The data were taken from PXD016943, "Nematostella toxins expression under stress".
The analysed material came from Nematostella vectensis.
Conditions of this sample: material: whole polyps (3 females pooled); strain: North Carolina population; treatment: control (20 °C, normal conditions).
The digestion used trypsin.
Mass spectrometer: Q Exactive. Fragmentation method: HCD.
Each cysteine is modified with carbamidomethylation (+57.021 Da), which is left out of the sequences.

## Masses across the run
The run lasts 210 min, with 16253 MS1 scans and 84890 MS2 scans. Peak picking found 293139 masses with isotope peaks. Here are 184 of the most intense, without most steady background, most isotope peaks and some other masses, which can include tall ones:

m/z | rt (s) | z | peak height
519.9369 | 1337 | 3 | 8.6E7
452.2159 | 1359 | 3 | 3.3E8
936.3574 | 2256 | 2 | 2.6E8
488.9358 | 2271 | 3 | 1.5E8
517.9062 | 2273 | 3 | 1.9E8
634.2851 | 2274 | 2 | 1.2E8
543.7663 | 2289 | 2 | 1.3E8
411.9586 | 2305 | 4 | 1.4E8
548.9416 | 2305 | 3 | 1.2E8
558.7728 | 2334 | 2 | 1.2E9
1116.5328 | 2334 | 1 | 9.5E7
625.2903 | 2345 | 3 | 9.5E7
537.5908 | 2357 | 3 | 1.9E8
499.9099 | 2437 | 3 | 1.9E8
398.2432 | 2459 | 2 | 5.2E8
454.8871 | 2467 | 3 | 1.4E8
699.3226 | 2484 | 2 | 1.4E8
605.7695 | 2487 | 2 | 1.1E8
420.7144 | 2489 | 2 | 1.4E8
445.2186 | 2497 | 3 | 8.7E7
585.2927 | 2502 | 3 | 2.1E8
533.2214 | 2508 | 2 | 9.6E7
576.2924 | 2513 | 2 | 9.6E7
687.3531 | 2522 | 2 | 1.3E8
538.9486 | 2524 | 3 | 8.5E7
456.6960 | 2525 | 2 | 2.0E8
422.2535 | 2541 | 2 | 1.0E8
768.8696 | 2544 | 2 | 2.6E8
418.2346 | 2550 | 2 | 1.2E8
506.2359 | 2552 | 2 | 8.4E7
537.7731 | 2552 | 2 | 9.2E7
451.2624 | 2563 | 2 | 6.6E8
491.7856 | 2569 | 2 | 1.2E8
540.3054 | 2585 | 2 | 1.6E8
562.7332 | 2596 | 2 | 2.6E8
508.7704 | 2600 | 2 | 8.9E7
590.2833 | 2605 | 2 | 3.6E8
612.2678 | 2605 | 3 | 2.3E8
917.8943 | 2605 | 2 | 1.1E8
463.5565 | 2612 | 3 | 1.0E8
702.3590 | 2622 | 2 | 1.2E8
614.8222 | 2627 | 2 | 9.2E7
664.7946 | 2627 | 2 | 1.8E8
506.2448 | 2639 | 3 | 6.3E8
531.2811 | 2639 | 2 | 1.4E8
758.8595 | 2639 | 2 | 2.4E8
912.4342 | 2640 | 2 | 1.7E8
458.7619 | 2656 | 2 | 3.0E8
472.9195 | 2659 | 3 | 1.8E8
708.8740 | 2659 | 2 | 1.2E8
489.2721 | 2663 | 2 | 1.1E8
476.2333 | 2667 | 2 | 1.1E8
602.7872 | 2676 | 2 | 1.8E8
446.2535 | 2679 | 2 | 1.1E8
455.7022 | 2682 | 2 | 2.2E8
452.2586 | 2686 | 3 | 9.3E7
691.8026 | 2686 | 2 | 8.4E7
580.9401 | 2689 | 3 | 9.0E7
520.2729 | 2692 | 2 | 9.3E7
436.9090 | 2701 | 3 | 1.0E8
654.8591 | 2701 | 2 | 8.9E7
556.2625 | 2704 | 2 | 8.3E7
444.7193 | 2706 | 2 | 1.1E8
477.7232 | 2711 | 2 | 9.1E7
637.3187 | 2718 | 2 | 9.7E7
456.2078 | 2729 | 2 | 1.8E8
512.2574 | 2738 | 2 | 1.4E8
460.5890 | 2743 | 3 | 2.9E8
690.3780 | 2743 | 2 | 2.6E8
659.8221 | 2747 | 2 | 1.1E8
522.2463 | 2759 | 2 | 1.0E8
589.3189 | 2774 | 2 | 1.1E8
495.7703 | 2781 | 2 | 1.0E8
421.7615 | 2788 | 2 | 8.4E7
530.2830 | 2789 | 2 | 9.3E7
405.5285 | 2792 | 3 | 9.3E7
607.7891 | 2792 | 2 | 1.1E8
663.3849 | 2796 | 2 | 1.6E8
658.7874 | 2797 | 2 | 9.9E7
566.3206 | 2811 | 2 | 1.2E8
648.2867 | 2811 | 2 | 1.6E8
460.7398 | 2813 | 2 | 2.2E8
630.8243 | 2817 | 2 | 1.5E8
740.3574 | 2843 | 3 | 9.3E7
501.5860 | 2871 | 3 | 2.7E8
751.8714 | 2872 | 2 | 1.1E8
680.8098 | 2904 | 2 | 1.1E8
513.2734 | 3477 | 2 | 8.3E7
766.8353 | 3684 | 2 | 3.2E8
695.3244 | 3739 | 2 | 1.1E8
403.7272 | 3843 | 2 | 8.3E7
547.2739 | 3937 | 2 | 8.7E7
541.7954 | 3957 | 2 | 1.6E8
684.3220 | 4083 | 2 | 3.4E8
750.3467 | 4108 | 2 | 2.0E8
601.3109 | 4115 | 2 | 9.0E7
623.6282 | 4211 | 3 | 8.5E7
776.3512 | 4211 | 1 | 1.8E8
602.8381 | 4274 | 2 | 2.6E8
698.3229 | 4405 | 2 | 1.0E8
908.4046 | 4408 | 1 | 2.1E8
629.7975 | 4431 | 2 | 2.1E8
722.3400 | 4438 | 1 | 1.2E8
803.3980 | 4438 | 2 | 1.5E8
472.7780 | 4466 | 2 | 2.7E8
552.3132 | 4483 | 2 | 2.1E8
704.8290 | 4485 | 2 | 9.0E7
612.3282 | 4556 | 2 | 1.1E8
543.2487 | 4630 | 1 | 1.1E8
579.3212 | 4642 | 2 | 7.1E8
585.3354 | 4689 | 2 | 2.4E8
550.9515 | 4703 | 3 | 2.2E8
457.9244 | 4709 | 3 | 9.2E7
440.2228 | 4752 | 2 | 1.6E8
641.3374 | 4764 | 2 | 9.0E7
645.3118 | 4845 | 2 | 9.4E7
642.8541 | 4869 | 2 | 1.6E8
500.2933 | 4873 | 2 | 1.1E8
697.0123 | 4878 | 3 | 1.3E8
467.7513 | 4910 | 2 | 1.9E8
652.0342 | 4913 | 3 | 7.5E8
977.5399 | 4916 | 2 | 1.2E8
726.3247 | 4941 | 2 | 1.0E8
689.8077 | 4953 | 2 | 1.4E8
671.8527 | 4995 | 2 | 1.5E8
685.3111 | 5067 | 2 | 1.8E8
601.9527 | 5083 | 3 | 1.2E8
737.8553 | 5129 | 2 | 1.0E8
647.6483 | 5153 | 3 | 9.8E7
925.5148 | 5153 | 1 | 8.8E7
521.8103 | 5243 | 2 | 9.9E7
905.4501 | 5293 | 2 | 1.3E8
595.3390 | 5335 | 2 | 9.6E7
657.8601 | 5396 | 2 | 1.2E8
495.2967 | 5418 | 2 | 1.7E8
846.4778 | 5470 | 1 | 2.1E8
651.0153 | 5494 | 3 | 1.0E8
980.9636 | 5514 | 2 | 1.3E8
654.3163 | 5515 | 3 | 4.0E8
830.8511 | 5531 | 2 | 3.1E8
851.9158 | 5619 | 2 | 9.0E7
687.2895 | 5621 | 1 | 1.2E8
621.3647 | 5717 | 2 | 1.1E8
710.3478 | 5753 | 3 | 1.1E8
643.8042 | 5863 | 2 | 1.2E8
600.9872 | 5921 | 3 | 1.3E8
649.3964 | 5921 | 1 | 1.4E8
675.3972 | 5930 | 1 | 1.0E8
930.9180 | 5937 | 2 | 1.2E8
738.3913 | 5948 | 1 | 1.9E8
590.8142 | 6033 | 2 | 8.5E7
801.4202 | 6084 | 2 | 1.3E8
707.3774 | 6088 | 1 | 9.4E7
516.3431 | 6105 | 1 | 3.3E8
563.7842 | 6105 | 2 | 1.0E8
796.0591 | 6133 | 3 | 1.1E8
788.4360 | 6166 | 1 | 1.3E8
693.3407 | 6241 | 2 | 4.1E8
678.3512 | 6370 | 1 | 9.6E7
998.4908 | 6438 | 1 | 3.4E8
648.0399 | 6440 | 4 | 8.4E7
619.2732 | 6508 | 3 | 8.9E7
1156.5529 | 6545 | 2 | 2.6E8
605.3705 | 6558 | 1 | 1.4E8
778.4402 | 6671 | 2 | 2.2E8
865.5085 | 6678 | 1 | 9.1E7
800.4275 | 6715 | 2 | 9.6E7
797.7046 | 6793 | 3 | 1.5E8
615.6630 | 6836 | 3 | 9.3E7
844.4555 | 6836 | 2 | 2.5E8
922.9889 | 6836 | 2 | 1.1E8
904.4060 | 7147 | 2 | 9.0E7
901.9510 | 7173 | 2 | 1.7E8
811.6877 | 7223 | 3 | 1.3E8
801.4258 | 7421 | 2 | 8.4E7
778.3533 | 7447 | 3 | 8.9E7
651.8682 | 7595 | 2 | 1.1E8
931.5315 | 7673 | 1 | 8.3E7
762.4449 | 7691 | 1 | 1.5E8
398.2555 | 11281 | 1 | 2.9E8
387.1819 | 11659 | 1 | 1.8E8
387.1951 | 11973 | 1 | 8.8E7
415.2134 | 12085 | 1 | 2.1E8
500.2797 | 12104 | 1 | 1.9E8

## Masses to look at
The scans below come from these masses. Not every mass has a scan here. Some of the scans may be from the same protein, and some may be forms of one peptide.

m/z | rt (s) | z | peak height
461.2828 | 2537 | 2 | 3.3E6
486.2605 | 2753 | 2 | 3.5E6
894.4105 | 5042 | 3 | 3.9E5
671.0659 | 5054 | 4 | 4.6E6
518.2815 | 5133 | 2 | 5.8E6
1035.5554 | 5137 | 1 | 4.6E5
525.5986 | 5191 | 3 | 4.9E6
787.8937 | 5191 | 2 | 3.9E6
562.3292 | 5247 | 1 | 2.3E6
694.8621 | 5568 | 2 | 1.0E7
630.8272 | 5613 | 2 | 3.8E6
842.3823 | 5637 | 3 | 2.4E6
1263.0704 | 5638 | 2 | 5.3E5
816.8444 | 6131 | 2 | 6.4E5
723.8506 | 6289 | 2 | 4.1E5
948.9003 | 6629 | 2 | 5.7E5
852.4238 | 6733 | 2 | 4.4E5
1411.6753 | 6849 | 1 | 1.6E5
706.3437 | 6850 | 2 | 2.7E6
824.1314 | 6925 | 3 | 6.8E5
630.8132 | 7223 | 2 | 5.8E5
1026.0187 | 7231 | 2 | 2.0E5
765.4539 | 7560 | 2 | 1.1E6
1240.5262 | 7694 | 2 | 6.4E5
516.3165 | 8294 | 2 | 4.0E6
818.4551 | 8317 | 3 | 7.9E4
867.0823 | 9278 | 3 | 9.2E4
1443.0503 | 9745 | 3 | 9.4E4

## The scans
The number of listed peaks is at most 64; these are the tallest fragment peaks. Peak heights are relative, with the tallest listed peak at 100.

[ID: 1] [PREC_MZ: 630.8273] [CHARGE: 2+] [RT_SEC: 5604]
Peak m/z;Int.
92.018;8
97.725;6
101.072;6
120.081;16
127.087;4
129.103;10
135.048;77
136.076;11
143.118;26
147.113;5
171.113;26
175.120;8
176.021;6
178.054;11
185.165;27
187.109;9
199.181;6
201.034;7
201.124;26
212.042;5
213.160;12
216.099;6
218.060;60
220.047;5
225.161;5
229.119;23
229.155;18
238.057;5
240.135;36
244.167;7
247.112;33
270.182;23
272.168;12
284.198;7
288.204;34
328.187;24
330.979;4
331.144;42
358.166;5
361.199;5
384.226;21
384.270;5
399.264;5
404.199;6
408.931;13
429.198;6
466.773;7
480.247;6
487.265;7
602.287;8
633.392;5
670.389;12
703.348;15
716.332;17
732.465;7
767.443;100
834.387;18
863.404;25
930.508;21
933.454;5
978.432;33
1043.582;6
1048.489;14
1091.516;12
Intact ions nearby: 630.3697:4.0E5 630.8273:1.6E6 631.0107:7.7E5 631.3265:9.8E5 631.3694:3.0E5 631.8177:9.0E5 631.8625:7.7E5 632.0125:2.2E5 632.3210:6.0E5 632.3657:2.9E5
Proposed peptide: GCLYPPLGDIR (prob. 99%)
Peak labels:
- 767.443: y7
- 218.060: b2
- 331.144: b3
- 288.204: y2
- 930.508: y8
- 384.226: y7²⁺
- 670.389: y6
- 136.076: immonium Y
- 175.120: y1
- 480.247: internal PPLGD

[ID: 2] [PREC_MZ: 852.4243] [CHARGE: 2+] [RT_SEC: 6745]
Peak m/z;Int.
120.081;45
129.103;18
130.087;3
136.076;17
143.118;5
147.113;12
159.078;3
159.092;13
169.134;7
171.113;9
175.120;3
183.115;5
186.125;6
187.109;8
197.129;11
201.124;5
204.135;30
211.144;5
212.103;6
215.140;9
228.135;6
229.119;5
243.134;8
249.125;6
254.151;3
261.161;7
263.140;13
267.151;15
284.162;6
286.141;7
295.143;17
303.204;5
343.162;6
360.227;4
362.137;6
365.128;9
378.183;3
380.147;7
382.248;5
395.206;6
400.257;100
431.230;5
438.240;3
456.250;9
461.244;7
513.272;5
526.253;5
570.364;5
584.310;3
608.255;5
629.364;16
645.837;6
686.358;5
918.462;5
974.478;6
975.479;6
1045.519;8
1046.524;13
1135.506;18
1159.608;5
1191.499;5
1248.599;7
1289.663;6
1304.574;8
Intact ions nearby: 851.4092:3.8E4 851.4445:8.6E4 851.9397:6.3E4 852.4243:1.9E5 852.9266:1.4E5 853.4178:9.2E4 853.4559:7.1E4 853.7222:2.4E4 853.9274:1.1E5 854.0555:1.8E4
Proposed peptide: LGLGDLGCCGMGIPVGK (prob. 99%)
Peak labels:
- 400.257: y4
- 204.135: y2
- 1135.506: y11
- 129.103: y1-H2O
- 147.113: y1
- 171.113: b2
- 456.250: b5
- 187.109: y2-NH3
- 1304.574: b13
- 1248.599: y12
- 286.141: internal LGD
- 343.162: internal GLGD
- 186.125: y2-H2O
- 228.135: internal GLG
- 918.462: y9
- 382.248: y4-H2O
- 1191.499: b12
- 570.364: y6
- 303.204: y3
- 143.118: a2
- 438.240: b5-H2O
- 130.087: y1-NH3
- 254.151: internal PVG

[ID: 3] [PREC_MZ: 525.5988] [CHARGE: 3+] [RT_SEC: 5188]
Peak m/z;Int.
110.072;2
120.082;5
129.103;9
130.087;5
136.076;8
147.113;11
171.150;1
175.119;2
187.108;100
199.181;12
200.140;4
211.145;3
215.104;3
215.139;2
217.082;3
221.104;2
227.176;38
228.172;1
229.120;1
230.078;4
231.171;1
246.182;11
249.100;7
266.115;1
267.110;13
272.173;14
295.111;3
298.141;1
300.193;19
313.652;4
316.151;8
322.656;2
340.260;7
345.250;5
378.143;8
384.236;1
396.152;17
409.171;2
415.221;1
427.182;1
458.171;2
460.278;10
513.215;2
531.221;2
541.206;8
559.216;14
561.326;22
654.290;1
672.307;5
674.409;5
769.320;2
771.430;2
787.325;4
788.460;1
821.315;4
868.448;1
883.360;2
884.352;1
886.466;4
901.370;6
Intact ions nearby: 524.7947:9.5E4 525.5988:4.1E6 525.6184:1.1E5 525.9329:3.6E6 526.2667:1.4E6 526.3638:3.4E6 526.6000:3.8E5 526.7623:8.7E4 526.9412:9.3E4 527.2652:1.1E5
Proposed peptide: EHEYIDNLTDVVK (prob. 99%)
Peak labels:
- 561.326: y5
- 396.152: b3
- 559.216: b4
- 267.110: b2
- 246.182: y2
- 147.113: y1
- 460.278: y4
- 129.103: y1-H2O
- 541.206: b4-H2O
- 316.151: internal TDV
- 378.143: b3-H2O
- 136.076: immonium Y
- 249.100: b2-H2O
- 901.370: b7
- 674.409: y6
- 345.250: y3
- 130.087: y1-NH3
- 672.307: b5
- 787.325: b6
- 110.072: immonium H
- 531.221: a4
- 769.320: b6-H2O
- 771.430: y7-NH3
- 883.360: b7-H2O
- 788.460: y7
- 654.290: b5-H2O
- 228.172: y2-H2O
- 415.221: internal TDVV
- 298.141: internal TDV-H2O
- 884.352: b7-NH3

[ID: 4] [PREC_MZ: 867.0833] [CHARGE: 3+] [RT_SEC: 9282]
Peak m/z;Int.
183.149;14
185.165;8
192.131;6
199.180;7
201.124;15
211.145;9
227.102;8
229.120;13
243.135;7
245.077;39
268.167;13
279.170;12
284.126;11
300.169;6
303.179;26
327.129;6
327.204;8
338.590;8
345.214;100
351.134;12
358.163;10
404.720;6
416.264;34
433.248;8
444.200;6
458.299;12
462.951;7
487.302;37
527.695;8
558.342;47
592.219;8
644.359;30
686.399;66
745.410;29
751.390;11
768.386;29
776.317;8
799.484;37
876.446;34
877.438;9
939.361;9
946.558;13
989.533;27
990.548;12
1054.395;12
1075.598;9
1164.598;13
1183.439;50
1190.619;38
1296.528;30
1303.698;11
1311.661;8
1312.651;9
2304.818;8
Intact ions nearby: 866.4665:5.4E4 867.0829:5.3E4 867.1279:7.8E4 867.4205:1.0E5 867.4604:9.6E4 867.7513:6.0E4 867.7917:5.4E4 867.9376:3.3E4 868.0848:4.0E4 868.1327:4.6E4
Proposed peptide: RCNTEDYDELIDEFIQAALQR (prob. 99%)
Peak labels:
- 686.399: y6
- 1183.439: b9
- 558.342: y5
- 245.077: internal ED
- 1190.619: y10
- 799.484: y7
- 487.302: y4
- 416.264: y3
- 1296.528: b10
- 303.179: y2
- 201.124: internal ID-CO
- 946.558: y8
- 229.120: internal ID
- 1054.395: b8
- 1303.698: y11
- 358.163: internal DEL
- 1075.598: y9
- 939.361: b7
- 776.317: b6
- 527.695: b8²⁺
- 592.219: b9²⁺
- 243.135: internal EL

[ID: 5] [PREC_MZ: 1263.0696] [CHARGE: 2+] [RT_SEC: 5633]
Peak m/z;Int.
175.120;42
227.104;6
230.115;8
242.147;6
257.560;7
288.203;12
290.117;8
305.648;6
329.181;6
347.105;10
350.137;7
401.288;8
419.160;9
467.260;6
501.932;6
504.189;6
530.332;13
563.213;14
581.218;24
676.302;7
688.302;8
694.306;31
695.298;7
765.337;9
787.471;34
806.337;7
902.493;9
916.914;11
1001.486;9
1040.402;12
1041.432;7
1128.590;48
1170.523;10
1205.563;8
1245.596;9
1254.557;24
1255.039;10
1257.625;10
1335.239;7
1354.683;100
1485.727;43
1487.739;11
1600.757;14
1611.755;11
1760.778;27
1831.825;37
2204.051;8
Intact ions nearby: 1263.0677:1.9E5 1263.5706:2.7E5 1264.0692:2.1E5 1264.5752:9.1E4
Proposed peptide: DAYSSGIACDMPEPEDKEELIR (prob. 99%)
Peak labels:
- 1354.683: y11
- 1128.590: y9
- 1485.727: y12
- 175.120: y1
- 1831.825: y15
- 787.471: y6
- 694.306: b7
- 1760.778: y14
- 581.218: b6
- 1254.557: prec-NH3²⁺
- 563.213: b6-H2O
- 1600.757: y13
- 530.332: y4
- 288.203: y2
- 1040.402: b10
- 347.105: internal ACD
- 1257.625: y10
- 902.493: y7
- 765.337: b8
- 419.160: b4-H2O
- 1001.486: y17²⁺
- 1205.563: y21²⁺
- 401.288: y3
- 350.137: b3
- 676.302: b7-H2O
- 227.104: internal PE
- 329.181: internal SGIA

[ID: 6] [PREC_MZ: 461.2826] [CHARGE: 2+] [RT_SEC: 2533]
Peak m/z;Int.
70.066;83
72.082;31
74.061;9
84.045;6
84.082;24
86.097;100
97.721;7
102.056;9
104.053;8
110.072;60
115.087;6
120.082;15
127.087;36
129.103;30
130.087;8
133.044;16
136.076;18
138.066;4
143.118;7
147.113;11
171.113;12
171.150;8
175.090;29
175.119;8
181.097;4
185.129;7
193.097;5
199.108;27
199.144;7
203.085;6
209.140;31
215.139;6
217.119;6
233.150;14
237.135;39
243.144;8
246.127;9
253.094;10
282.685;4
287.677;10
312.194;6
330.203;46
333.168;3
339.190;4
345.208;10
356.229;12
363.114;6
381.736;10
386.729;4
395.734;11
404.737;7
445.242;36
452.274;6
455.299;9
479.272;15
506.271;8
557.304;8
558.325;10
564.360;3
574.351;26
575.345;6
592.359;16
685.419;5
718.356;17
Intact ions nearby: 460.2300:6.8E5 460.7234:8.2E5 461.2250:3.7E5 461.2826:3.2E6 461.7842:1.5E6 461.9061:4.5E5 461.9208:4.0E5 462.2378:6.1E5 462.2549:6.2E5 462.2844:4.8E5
Proposed peptide: HVNKIPTI (prob. 95%)
Peak labels:
- 86.097: immonium L/I
- 70.066: immonium P
- 110.072: immonium H
- 330.203: y3
- 237.135: b2
- 209.140: a2
- 72.082: immonium V
- 199.108: internal PT
- 574.351: b5-H2O
- 84.082: immonium K-NH3
- 592.359: b5
- 479.272: b4
- 233.150: y2
- 171.113: internal PT-CO
- 356.229: internal NKI
- 395.734: b7²⁺
- 287.677: b5-H2O²⁺
- 345.208: b6²⁺
- 74.061: immonium T
- 455.299: internal VNKI
- 243.144: internal NK
- 215.139: y2-H2O
- 452.274: prec-H2O²⁺
- 312.194: y3-H2O
- 685.419: y6
- 386.729: b7-H2O²⁺
- 181.097: internal PT-H2O
- 333.168: b3-H2O
- 564.360: a5

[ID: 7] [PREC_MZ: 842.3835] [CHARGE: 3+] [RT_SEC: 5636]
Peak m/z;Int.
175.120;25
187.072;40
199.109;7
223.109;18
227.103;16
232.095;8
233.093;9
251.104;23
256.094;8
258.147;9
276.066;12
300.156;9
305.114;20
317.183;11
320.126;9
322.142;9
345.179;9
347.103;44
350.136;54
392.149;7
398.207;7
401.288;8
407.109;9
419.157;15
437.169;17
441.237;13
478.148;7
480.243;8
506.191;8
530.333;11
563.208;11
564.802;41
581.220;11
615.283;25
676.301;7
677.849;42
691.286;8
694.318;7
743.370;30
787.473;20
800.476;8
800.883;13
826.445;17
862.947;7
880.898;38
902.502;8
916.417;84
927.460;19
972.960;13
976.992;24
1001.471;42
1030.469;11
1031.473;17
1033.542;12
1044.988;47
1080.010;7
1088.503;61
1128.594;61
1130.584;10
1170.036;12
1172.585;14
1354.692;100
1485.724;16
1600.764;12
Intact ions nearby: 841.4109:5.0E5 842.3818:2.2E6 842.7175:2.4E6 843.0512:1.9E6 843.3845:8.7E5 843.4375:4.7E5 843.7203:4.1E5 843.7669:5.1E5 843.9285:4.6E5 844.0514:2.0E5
The same neutral mass as scan 5, at another charge and at about the same time. Shared peaks include scan 5's y4, y6, y7, y9, y11, y12, y13 and y17²⁺.
Proposed peptide: DAYSSGIACDMPEPEDKEELIR (prob. 99%)
Peak labels:
- 1354.692: y11
- 916.417: y15²⁺
- 1088.503: y19²⁺
- 1128.594: y9
- 350.136: b3
- 1044.988: y18²⁺
- 347.103: internal ACD
- 677.849: y11²⁺
- 1001.471: y17²⁺
- 564.802: y9²⁺
- 187.072: b2
- 880.898: y14²⁺
- 743.370: y12²⁺
- 175.120: y1
- 251.104: internal YS
- 787.473: y6
- 223.109: internal YS-CO
- 437.169: b4
- 227.103: internal PE
- 1485.724: y12
- 419.157: b4-H2O
- 972.960: y16²⁺
- 800.883: y13²⁺
- 276.066: internal CD
- 1170.036: y20²⁺
- 1600.764: y13
- 563.208: b6-H2O
- 581.220: b6
- 530.333: y4
- 258.147: internal KE
- 345.179: internal SSGI
- 322.142: a3
- 407.109: internal CDM
- 233.093: internal YS-H2O
- 506.191: b5-H2O
- 902.502: y7
- 401.288: y3
- 232.095: internal SSG
- 676.301: b7-H2O
- 199.109: internal PE-CO
- 478.148: internal ACDM

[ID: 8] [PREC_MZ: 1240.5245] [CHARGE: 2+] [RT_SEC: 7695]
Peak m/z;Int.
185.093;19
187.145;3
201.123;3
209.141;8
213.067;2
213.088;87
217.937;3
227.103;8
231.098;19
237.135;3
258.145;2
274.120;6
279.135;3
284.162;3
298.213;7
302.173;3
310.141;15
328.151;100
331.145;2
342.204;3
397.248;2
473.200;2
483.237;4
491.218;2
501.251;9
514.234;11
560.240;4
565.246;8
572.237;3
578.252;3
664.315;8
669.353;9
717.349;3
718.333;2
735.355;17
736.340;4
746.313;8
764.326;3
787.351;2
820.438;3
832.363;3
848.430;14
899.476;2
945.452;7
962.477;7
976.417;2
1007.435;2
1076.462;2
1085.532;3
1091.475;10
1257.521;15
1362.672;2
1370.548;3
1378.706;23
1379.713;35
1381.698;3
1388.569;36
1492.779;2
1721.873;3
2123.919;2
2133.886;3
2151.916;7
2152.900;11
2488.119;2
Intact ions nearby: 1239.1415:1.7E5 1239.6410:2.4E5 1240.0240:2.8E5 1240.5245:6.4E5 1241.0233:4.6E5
Proposed peptide: HVYTPDYMSYMPETYSWPN(+0.98)P at M+1 (prob. 70%) or other (prob. 30%)
Peak labels:
- 328.151: y3
- 213.088: y2-H2O
- 1388.569: b11
- 231.098: y2
- 1257.521: b10
- 310.141: y3-H2O
- 514.234: y4
- 1091.475: y9
- 501.251: b4
- 746.313: y6-H2O
- 227.103: internal PE
- 209.141: a2
- 2151.916: b17
- 274.120: internal SW
- 483.237: b4-H2O
- 764.326: y6
- 237.135: b2
- 2133.886: b17-H2O
- 1370.548: b11-H2O
- 578.252: internal PETYS
- 491.218: internal PETY
- 1007.435: b8
- 1076.462: b17²⁺
- 976.417: y8-H2O

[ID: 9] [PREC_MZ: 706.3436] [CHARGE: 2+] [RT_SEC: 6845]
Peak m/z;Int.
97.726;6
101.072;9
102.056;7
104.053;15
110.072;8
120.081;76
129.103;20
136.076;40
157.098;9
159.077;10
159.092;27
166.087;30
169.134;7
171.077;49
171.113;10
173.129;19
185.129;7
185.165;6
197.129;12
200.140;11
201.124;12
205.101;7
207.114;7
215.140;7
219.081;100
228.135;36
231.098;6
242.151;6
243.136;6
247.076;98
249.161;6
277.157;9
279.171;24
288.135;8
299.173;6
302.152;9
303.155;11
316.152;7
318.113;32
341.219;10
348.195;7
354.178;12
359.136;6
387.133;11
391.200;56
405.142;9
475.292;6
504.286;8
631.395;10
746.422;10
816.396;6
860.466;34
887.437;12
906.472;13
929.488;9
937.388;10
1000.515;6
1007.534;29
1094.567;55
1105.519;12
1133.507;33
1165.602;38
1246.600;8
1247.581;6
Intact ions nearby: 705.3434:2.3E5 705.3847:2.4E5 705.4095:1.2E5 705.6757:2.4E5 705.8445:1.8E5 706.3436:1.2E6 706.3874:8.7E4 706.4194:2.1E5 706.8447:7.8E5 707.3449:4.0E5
Proposed peptide: DMASFNDRPVIF (prob. 99%)
Peak labels:
- 219.081: a2
- 247.076: b2
- 120.081: immonium F
- 1094.567: y9
- 1165.602: y10
- 860.466: y7
- 1133.507: b10
- 318.113: b3
- 166.087: y1
- 1007.534: y8
- 279.171: y2
- 104.053: immonium M
- 197.129: internal PV
- 1105.519: a10
- 387.133: b4-H2O
- 631.395: y5
- 937.388: b8
- 159.077: internal AS
- 746.422: y6
- 405.142: b4
- 1246.600: b11
- 169.134: internal PV-CO
- 475.292: y4

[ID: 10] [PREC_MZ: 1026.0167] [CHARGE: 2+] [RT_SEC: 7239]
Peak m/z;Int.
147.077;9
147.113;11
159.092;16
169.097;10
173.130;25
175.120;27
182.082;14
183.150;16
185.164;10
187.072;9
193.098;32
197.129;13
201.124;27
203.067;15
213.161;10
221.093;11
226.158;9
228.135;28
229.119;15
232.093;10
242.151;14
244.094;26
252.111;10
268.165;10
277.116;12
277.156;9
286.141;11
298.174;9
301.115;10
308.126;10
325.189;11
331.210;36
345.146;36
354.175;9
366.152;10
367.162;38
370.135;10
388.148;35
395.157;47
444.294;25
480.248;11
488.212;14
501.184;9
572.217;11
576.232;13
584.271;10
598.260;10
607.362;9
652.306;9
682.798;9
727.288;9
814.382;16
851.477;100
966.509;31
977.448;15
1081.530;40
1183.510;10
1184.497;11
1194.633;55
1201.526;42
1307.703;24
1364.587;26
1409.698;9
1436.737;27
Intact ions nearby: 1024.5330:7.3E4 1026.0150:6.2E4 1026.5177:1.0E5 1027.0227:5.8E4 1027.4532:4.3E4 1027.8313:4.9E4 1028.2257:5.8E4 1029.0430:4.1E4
Proposed peptide: VGTNNEELLDDPFYIGVR (prob. 99%)
Peak labels:
- 851.477: y7
- 1194.633: y10
- 1081.530: y9
- 331.210: y3
- 966.509: y8
- 1436.737: y12
- 175.120: y1
- 444.294: y4
- 1307.703: y11
- 1183.510: b11-NH3
- 727.288: b7-NH3
- 354.175: b4-H2O
- 607.362: y5

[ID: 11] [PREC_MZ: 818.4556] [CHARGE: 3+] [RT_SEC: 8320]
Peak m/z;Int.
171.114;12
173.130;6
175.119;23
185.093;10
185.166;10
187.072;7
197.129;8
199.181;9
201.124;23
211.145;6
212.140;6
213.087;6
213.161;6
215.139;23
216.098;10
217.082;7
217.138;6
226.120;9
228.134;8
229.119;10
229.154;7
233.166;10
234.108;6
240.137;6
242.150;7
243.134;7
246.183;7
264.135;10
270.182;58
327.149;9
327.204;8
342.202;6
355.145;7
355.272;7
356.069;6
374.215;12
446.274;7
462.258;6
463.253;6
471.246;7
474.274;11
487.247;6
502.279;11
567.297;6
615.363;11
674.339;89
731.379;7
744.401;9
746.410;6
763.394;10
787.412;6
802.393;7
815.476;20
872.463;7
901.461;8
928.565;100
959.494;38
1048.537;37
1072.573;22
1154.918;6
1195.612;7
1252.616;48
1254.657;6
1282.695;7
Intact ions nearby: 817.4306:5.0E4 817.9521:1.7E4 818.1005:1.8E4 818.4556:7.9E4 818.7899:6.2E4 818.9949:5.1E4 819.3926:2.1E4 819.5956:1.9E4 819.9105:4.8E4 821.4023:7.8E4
Proposed peptide: (-17.03)-QILGIHGLLPPCVISQEIQAQR (prob. 99%)
Peak labels:
- 928.565: b9
- 959.494: y8
- 175.119: y1
- 1072.573: y9
- 815.476: b8
- 374.215: y3
- 615.363: y5
- 502.279: y4
- 763.394: y13²⁺
- 744.401: y6
- 197.129: a2
- 355.145: internal PPC
- 1282.695: b12
- 872.463: y7
- 471.246: y8-H2O²⁺
- 567.297: internal PPCVI

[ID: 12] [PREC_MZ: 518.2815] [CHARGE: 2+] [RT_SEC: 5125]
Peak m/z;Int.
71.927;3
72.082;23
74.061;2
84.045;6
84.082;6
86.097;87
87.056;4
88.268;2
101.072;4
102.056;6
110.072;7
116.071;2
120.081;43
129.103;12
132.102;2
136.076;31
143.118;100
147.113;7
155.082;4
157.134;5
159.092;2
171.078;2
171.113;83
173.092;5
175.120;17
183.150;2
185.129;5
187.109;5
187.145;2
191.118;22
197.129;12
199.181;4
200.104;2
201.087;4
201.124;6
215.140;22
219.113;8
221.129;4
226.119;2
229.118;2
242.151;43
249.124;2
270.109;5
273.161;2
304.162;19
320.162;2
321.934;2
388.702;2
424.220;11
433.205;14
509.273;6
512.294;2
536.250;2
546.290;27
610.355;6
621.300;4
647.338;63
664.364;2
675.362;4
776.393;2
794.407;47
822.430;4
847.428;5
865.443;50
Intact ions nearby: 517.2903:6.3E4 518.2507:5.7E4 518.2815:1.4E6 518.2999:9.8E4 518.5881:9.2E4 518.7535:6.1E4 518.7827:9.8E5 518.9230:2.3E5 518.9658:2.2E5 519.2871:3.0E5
Proposed peptide: GLAFTLEER (prob. 99%)
Peak labels:
- 143.118: a2
- 86.097: immonium L/I
- 171.113: b2
- 647.338: y5
- 865.443: y7
- 794.407: y6
- 242.151: b3
- 120.081: immonium F
- 546.290: y4
- 191.118: internal AF-CO
- 215.140: internal TL
- 304.162: y2
- 175.120: y1
- 433.205: y3
- 197.129: internal TL-H2O
- 424.220: y7-H2O²⁺
- 219.113: internal AF
- 84.045: immonium E-H2O
- 102.056: immonium E
- 509.273: prec-H2O²⁺
- 847.428: y7-H2O
- 185.129: internal LA
- 157.134: internal LA-CO
- 221.129: internal FT-CO
- 776.393: y6-H2O
- 320.162: internal AFT
- 74.061: immonium T
- 388.702: y6-H2O²⁺
- 187.145: internal TL-CO
- 249.124: internal FT

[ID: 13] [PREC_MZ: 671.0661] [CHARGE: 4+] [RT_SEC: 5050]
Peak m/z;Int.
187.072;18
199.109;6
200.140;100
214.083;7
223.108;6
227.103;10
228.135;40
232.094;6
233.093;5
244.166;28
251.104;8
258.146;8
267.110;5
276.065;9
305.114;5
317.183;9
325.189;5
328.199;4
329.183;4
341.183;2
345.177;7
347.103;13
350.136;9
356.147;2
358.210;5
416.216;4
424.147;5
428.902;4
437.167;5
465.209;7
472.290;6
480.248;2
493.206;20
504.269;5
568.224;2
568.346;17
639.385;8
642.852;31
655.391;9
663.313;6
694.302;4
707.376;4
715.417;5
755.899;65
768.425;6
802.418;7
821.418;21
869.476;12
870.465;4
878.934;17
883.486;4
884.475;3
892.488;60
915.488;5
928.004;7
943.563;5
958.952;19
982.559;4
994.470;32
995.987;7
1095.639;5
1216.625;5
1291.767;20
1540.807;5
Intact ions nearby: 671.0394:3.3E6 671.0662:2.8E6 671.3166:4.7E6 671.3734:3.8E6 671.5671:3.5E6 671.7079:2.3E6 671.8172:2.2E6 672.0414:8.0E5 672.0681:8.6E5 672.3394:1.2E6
Against scan 7, this peptide measures about 156.11 Da heavier. Shared peaks include scan 7's b2, b3 and b4. Shifted by that mass, divided by the ion's charge: that scan's y6 to 943.563 (y7 here), y9²⁺ to 642.852 (y10²⁺ here), y11²⁺ to 755.899 (y12²⁺ here), y12²⁺ to 821.418 (y13²⁺ here), y13²⁺ to 878.934 (y14²⁺ here).
Proposed peptide: DAYSSGIACDMPEPEDKEELIRR (prob. 99%)
Peak labels:
- 755.899: y12²⁺
- 994.470: y16²⁺
- 642.852: y10²⁺
- 821.418: y13²⁺
- 958.952: y15²⁺
- 187.072: b2
- 878.934: y14²⁺
- 347.103: internal ACD
- 350.136: b3
- 258.146: internal SGI
- 214.083: internal SSG-H2O
- 345.177: internal SSGI
- 472.290: y7²⁺
- 232.094: internal SSG
- 663.313: y16³⁺
- 943.563: y7
- 504.269: y12³⁺
- 437.167: b4
- 707.376: y11²⁺
- 428.902: y10³⁺
- 694.302: b7
- 329.183: internal SGIA
- 356.147: internal EPE
- 568.224: internal PEPED

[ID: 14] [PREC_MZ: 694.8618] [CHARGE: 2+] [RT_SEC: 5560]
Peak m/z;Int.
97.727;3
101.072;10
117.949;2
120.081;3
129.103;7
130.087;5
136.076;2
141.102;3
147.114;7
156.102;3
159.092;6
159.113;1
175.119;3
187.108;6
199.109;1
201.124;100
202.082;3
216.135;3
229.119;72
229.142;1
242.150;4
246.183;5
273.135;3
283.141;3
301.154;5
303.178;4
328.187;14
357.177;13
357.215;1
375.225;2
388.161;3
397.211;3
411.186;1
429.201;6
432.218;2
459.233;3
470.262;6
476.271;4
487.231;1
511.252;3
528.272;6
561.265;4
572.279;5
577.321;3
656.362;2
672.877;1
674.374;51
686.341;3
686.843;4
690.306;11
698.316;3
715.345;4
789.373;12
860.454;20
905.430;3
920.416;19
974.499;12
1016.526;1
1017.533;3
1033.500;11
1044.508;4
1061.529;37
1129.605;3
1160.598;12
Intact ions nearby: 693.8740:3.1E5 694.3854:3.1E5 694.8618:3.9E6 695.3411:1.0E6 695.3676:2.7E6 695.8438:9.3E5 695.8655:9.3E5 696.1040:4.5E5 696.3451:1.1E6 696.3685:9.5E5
Proposed peptide: DIVSNWPTTEVK (prob. 99%)
Peak labels:
- 201.124: a2
- 229.119: b2
- 674.374: y6
- 1061.529: y9
- 860.454: y7
- 328.187: b3
- 1160.598: y10
- 974.499: y8
- 147.114: y1
- 129.103: y1-H2O
- 187.108: internal VS
- 528.272: internal PTTEV
- 159.092: immonium W
- 429.201: internal PTTE
- 246.183: y2
- 130.087: y1-NH3
- 301.154: internal VSN
- 1044.508: y9-NH3
- 715.345: b6
- 686.843: prec-NH3²⁺ iso1
- 476.271: y4
- 397.211: b4-H2O
- 577.321: y5
- 686.341: prec-NH3²⁺
- 283.141: internal VSN-H2O
- 388.161: internal SNW
- 511.252: b5-H2O
- 202.082: internal SN
- 698.316: b6-NH3
- 375.225: y3
- 656.362: y6-H2O
- 159.113: internal VS-CO
- 487.231: internal VSNW
- 357.215: y3-H2O
- 199.109: internal PT

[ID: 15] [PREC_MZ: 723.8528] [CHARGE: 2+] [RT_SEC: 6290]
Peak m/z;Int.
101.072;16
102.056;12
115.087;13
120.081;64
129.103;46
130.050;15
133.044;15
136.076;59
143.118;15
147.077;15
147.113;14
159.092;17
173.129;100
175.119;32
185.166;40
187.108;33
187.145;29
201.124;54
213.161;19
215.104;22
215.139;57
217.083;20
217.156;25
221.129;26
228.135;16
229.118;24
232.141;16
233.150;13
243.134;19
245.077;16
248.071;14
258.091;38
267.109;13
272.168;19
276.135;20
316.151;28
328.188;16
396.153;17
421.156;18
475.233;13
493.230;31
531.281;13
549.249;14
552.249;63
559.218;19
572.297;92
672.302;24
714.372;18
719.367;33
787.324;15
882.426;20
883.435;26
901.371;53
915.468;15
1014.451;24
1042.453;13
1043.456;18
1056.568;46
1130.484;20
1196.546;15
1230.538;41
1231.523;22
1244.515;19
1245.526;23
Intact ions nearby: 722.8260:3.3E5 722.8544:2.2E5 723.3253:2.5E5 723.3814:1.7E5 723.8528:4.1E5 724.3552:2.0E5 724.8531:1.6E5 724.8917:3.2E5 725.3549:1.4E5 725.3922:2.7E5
Against scan 3, this peptide measures about 128.08 Da lighter. Shared peaks include scan 3's b2, b3, b4, b5, b6 and b7.
Proposed peptide: EHEYIDNLTDVV (prob. 90%)
Peak labels:
- 136.076: immonium Y
- 901.371: b7
- 1230.538: b10
- 217.156: y2
- 1014.451: b8
- 672.302: b5
- 559.218: b4
- 396.153: b3
- 787.324: b6
- 549.249: b9-H2O²⁺
- 267.109: b2
- 102.056: a1

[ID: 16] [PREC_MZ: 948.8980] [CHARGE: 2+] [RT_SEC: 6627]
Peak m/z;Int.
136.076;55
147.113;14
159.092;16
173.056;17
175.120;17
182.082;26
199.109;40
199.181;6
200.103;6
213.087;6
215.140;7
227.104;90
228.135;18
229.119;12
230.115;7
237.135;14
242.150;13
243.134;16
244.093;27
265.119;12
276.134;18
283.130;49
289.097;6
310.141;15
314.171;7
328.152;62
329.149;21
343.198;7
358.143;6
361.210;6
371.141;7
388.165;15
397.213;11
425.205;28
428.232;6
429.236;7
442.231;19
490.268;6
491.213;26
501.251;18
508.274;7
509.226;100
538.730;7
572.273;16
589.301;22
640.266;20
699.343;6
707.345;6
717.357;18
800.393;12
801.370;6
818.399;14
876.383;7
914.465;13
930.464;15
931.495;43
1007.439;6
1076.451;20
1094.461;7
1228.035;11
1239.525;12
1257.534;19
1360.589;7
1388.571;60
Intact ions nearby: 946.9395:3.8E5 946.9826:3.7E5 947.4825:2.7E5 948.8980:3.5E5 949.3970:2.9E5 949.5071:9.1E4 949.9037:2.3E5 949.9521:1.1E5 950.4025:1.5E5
Proposed peptide: HVYTPDYMSYMPETY (prob. 99%)
Peak labels:
- 509.226: y4
- 328.152: internal PET
- 1388.571: b11
- 136.076: immonium Y
- 283.130: y2
- 491.213: y4-H2O
- 182.082: y1
- 1076.451: b9-H2O
- 640.266: y5
- 1257.534: b10
- 501.251: b4
- 310.141: internal PET-H2O
- 237.135: b2
- 1239.525: b10-H2O
- 265.119: y2-H2O
- 1094.461: b9
- 538.730: b9-H2O²⁺
- 876.383: b7
- 358.143: internal MPE
- 1007.439: b8

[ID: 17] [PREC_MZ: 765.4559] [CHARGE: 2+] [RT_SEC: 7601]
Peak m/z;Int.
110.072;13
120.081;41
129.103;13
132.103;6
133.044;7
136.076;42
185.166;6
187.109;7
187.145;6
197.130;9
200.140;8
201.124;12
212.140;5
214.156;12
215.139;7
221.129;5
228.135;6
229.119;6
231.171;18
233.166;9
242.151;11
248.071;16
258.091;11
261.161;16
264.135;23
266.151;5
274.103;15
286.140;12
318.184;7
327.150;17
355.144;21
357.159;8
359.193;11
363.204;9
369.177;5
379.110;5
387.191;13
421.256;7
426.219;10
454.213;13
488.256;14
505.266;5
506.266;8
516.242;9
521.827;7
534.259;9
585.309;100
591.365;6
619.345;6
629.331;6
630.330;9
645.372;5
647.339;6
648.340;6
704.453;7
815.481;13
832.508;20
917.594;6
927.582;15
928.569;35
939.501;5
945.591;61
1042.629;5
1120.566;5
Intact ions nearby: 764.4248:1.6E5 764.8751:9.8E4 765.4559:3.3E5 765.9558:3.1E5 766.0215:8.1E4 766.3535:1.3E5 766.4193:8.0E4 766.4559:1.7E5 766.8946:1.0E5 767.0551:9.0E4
Proposed peptide: QILGIHGLLPPCVI (prob. 85%) or other (prob. 15%)
Peak labels:
- 585.309: y5
- 945.591: b9
- 928.569: b9-NH3
- 355.144: internal PPC
- 832.508: b8
- 231.171: y2
- 927.582: b9-H2O
- 488.256: y4
- 815.481: b8-NH3
- 454.213: internal PPCV
- 110.072: immonium H
- 214.156: a2
- 242.151: b2
- 357.159: internal PCV
- 421.256: internal LGIH
- 133.044: immonium C(cam)
- 521.827: b10²⁺
- 132.103: y1
- 917.594: a9
- 645.372: b6-NH3

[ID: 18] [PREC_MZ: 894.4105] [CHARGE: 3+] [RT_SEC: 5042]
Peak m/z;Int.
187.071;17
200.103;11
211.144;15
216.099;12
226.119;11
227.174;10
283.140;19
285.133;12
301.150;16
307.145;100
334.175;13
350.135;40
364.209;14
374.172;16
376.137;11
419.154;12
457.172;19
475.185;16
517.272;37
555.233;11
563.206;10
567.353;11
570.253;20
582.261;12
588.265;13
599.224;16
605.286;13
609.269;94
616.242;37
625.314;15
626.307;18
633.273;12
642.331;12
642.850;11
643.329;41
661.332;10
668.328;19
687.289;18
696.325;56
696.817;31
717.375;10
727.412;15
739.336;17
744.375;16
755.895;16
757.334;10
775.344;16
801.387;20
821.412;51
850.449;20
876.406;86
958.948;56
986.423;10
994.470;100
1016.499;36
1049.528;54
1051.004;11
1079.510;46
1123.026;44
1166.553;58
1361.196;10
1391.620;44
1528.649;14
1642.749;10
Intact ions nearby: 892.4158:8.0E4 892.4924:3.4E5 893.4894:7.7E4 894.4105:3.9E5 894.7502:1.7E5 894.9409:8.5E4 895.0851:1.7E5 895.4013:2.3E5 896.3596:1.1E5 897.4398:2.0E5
The same neutral mass as scan 13, in a different charge state and at about the same time. Recurring here: scan 13's b2, b3, y10²⁺, y12²⁺, y13²⁺, y15²⁺ and y16²⁺.
Proposed peptide: DAYSSGIACDMPEPEDKEELIRR (prob. 90%)
Peak labels:
- 994.470: y16²⁺
- 1166.553: y20²⁺
- 958.948: y15²⁺
- 696.325: internal PEPEDK
- 821.412: y13²⁺
- 1079.510: y18²⁺
- 1123.026: y19²⁺
- 350.135: b3
- 187.071: b2
- 755.895: y12²⁺
- 419.154: b4-H2O
- 642.850: y10²⁺
- 1051.004: y17²⁺
- 563.206: b6-H2O

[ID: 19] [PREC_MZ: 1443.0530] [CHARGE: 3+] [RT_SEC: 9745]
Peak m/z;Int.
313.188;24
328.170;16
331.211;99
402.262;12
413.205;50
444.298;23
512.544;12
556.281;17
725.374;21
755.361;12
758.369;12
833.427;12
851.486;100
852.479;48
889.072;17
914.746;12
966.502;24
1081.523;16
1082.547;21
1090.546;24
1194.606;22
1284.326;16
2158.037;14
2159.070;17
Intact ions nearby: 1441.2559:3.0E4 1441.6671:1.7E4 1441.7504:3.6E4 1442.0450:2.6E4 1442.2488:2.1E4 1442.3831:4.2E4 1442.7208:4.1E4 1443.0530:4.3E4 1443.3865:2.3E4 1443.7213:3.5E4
Proposed peptide: LALYTVCGGIDPEGCLPVMIDVGTNNEELLDDPFYIGVR at M+2 (prob. 55%) or other (prob. 45%)
Peak labels:
- 851.486: y7
- 331.211: y3
- 966.502: y8
- 444.298: y4
- 1194.606: y10
- 556.281: internal PVMID
- 1081.523: y9
- 328.170: internal PVM

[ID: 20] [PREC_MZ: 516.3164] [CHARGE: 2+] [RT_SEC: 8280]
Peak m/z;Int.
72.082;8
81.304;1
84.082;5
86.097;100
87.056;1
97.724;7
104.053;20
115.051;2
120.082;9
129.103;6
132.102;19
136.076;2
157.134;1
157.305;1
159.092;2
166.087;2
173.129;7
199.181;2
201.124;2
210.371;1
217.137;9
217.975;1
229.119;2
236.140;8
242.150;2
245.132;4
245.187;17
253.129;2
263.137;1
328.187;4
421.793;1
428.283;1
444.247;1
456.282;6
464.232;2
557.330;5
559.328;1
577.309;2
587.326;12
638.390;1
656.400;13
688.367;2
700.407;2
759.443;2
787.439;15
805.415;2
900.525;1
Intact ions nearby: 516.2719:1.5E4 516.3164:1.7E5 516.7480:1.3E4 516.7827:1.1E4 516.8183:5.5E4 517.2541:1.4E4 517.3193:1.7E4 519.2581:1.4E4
Proposed peptide: no peptide assigned

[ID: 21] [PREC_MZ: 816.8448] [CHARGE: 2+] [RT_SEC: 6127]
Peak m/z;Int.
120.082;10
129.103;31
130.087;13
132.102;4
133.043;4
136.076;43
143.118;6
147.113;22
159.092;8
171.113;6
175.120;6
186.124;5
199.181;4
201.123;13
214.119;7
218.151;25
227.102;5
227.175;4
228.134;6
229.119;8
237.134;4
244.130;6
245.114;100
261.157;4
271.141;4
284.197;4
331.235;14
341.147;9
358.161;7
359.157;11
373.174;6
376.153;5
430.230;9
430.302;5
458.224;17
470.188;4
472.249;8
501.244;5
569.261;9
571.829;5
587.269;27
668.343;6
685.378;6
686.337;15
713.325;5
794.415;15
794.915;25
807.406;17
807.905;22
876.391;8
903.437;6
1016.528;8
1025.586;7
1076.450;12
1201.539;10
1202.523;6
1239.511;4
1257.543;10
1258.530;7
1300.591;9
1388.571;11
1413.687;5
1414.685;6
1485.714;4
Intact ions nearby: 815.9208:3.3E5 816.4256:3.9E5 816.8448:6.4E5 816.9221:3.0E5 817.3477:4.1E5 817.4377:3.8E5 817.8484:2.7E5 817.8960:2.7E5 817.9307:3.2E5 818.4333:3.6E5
Against scan 16, the neutral mass is about 264.11 Da lighter. Shared peaks include that scan's b2, b4, b7, b10 and b11. Moved by the same mass: that scan's y4 to 245.114 (y2 here), y5 to 376.153 (y3 here).
Proposed peptide: HVYTPDYMSYMPE (prob. 99%)
Peak labels:
- 245.114: y2
- 136.076: immonium Y
- 1076.450: b9-H2O
- 1388.571: b11
- 1257.543: b10
- 876.391: b7
- 713.325: b6
- 501.244: b4
- 227.102: y2-H2O
- 376.153: y3
- 1239.511: b10-H2O
- 237.134: b2

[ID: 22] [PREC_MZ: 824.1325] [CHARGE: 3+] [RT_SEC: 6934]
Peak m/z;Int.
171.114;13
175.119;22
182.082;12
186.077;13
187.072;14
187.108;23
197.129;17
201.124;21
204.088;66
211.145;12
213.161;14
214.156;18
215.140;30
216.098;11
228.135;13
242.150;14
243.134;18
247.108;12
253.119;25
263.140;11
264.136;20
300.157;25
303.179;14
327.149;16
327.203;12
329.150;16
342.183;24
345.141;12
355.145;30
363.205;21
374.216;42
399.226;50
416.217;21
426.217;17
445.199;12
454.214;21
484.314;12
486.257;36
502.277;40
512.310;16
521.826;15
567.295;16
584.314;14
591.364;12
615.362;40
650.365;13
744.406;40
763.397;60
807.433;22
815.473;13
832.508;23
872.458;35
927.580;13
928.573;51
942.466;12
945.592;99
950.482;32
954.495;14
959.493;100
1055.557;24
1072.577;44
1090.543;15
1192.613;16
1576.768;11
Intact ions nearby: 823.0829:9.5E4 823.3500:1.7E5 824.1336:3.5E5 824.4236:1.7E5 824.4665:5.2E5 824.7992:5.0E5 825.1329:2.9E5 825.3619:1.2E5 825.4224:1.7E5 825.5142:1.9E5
Against scan 11, this peptide measures about 17.03 Da heavier. Shared peaks include scan 11's y3, y4, y5, y6, y7, y8, y9 and y13²⁺. Shifted by that mass: that scan's b8 to 832.508, b9 to 945.592.
Proposed peptide: QILGIHGLLPPCVISQEIQAQR (prob. 99%)
Peak labels:
- 959.493: y8
- 945.592: b9
- 763.397: y13²⁺
- 928.573: b9-NH3
- 1072.577: y9
- 374.216: y3
- 744.406: y6
- 502.277: y4
- 615.362: y5
- 872.458: y7
- 355.145: internal PPC
- 215.140: internal EI-CO
- 1055.557: y9-NH3
- 832.508: b8
- 175.119: y1
- 201.124: internal IS
- 454.214: internal PPCV
- 214.156: a2
- 243.134: internal EI
- 567.295: internal PPCVI
- 521.826: b10²⁺
- 303.179: y2
- 242.150: b2
- 213.161: internal VI
- 927.580: b9-H2O
- 815.473: b8-NH3
- 650.365: b12²⁺
- 171.114: internal LG
- 211.145: internal LP
- 345.141: internal SQE
- 942.466: y8-NH3
- 216.098: internal SQ

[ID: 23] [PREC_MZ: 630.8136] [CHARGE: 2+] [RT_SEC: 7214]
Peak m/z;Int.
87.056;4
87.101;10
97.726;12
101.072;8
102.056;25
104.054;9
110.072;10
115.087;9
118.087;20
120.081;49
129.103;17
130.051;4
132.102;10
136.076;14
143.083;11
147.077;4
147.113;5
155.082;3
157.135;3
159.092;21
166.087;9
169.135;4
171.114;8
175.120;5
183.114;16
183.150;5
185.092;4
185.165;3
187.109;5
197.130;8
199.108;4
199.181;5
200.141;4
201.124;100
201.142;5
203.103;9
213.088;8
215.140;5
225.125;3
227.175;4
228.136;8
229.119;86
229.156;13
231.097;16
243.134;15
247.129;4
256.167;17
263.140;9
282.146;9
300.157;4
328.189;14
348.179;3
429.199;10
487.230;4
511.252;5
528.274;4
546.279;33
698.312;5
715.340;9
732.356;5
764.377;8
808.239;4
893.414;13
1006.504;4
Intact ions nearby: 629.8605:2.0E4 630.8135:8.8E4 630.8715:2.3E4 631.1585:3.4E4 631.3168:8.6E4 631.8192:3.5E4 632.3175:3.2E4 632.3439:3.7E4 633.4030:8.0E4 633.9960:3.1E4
Relative to scan 14, this peptide measures about 128.10 Da lighter. Shared peaks include scan 14's b2, b3 and b6. Moved by the same mass: that scan's y2 to 118.087 (y1 here), y3 to 247.129 (y2 here), y4 to 348.179 (y3 here), y6 to 546.279 (y5 here), y7 to 732.356 (y6 here).
Proposed peptide: DIVSNWPTTEV (prob. 99%)
Peak labels:
- 201.124: a2
- 229.119: b2
- 546.279: y5
- 102.056: immonium E
- 159.092: immonium W
- 118.087: y1
- 231.097: internal TE
- 328.189: b3
- 429.199: internal PTTE
- 715.340: b6
- 203.103: internal TT
- 282.146: internal PTT-H2O
- 171.114: internal PT-CO
- 213.088: internal TE-H2O
- 187.109: internal VS
- 511.252: b5-H2O
- 698.312: b6-NH3
- 732.356: y6
- 87.056: immonium N
- 185.092: internal TT-H2O
- 528.274: y5-H2O
- 300.157: internal PTT
- 199.108: internal PT
- 247.129: y2
- 487.230: internal VSNW
- 348.179: y3

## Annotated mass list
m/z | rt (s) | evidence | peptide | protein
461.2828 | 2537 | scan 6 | HVNKIPTI | Malic enzyme (A7SRZ0)
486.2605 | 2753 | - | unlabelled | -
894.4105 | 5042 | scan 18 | DAYSSGIACDMPEPEDKEELIRR | Malic enzyme (A7SRZ0)
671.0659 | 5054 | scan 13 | DAYSSGIACDMPEPEDKEELIRR | Malic enzyme (A7SRZ0)
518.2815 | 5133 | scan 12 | GLAFTLEER | Malic enzyme (A7SRZ0)
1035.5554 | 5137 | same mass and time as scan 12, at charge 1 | GLAFTLEER | Malic enzyme (A7SRZ0)
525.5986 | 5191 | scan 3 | EHEYIDNLTDVVK | Malic enzyme (A7SRZ0)
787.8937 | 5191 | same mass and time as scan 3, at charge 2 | EHEYIDNLTDVVK | Malic enzyme (A7SRZ0)
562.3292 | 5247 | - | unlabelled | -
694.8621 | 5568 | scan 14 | DIVSNWPTTEVK | Malic enzyme (A7SRZ0)
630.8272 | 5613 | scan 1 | GCLYPPLGDIR | Malic enzyme (A7SRZ0)
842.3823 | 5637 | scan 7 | DAYSSGIACDMPEPEDKEELIR | Malic enzyme (A7SRZ0)
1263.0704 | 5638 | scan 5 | DAYSSGIACDMPEPEDKEELIR | Malic enzyme (A7SRZ0)
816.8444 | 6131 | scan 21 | HVYTPDYMSYMPE | Malic enzyme (A7SRZ0)
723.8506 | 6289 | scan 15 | EHEYIDNLTDVV | Malic enzyme (A7SRZ0)
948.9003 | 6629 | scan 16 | HVYTPDYMSYMPETY | Malic enzyme (A7SRZ0)
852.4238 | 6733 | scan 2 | LGLGDLGCCGMGIPVGK | Malic enzyme (A7SRZ0)
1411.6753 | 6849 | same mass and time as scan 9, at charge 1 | DMASFNDRPVIF | Malic enzyme (A7SRZ0)
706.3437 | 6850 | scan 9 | DMASFNDRPVIF | Malic enzyme (A7SRZ0)
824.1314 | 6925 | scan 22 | QILGIHGLLPPCVISQEIQAQR | Malic enzyme (A7SRZ0)
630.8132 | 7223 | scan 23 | DIVSNWPTTEV | Malic enzyme (A7SRZ0)
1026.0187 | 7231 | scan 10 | VGTNNEELLDDPFYIGVR | Malic enzyme (A7SRZ0)
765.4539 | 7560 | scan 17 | QILGIHGLLPPCVI | Malic enzyme (A7SRZ0)
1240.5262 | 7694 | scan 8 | HVYTPDYMSYMPETYSWPN(+0.98)P at M+1 (uncertain) | Malic enzyme (A7SRZ0), if the peptide is right
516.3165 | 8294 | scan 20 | unlabelled | -
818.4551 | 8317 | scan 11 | (-17.03)-QILGIHGLLPPCVISQEIQAQR | Malic enzyme (A7SRZ0)
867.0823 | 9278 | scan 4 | RCNTEDYDELIDEFIQAALQR | Malic enzyme (A7SRZ0)
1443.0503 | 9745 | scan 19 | LALYTVCGGIDPEGCLPVMIDVGTNNEELLDDPFYIGVR at M+2 (uncertain) | Malic enzyme (A7SRZ0), if the peptide is right

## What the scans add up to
- Scans 1, 2, 3, 4, 5, 6, 7, 9, 10, 11, 12, 13, 14, 15, 16, 17, 18, 21, 22 and 23: 17 peptides of Malic enzyme (NEMVEDRAFT_v1g173675, A7SRZ0). These scans cover residues 6-13, 27-57, 135-146, 157-173, 195-212, 215-235, 359-371, 395-406, 500-510 and 523-560 of its 565 residues. Scans 8 and 19 may belong here too.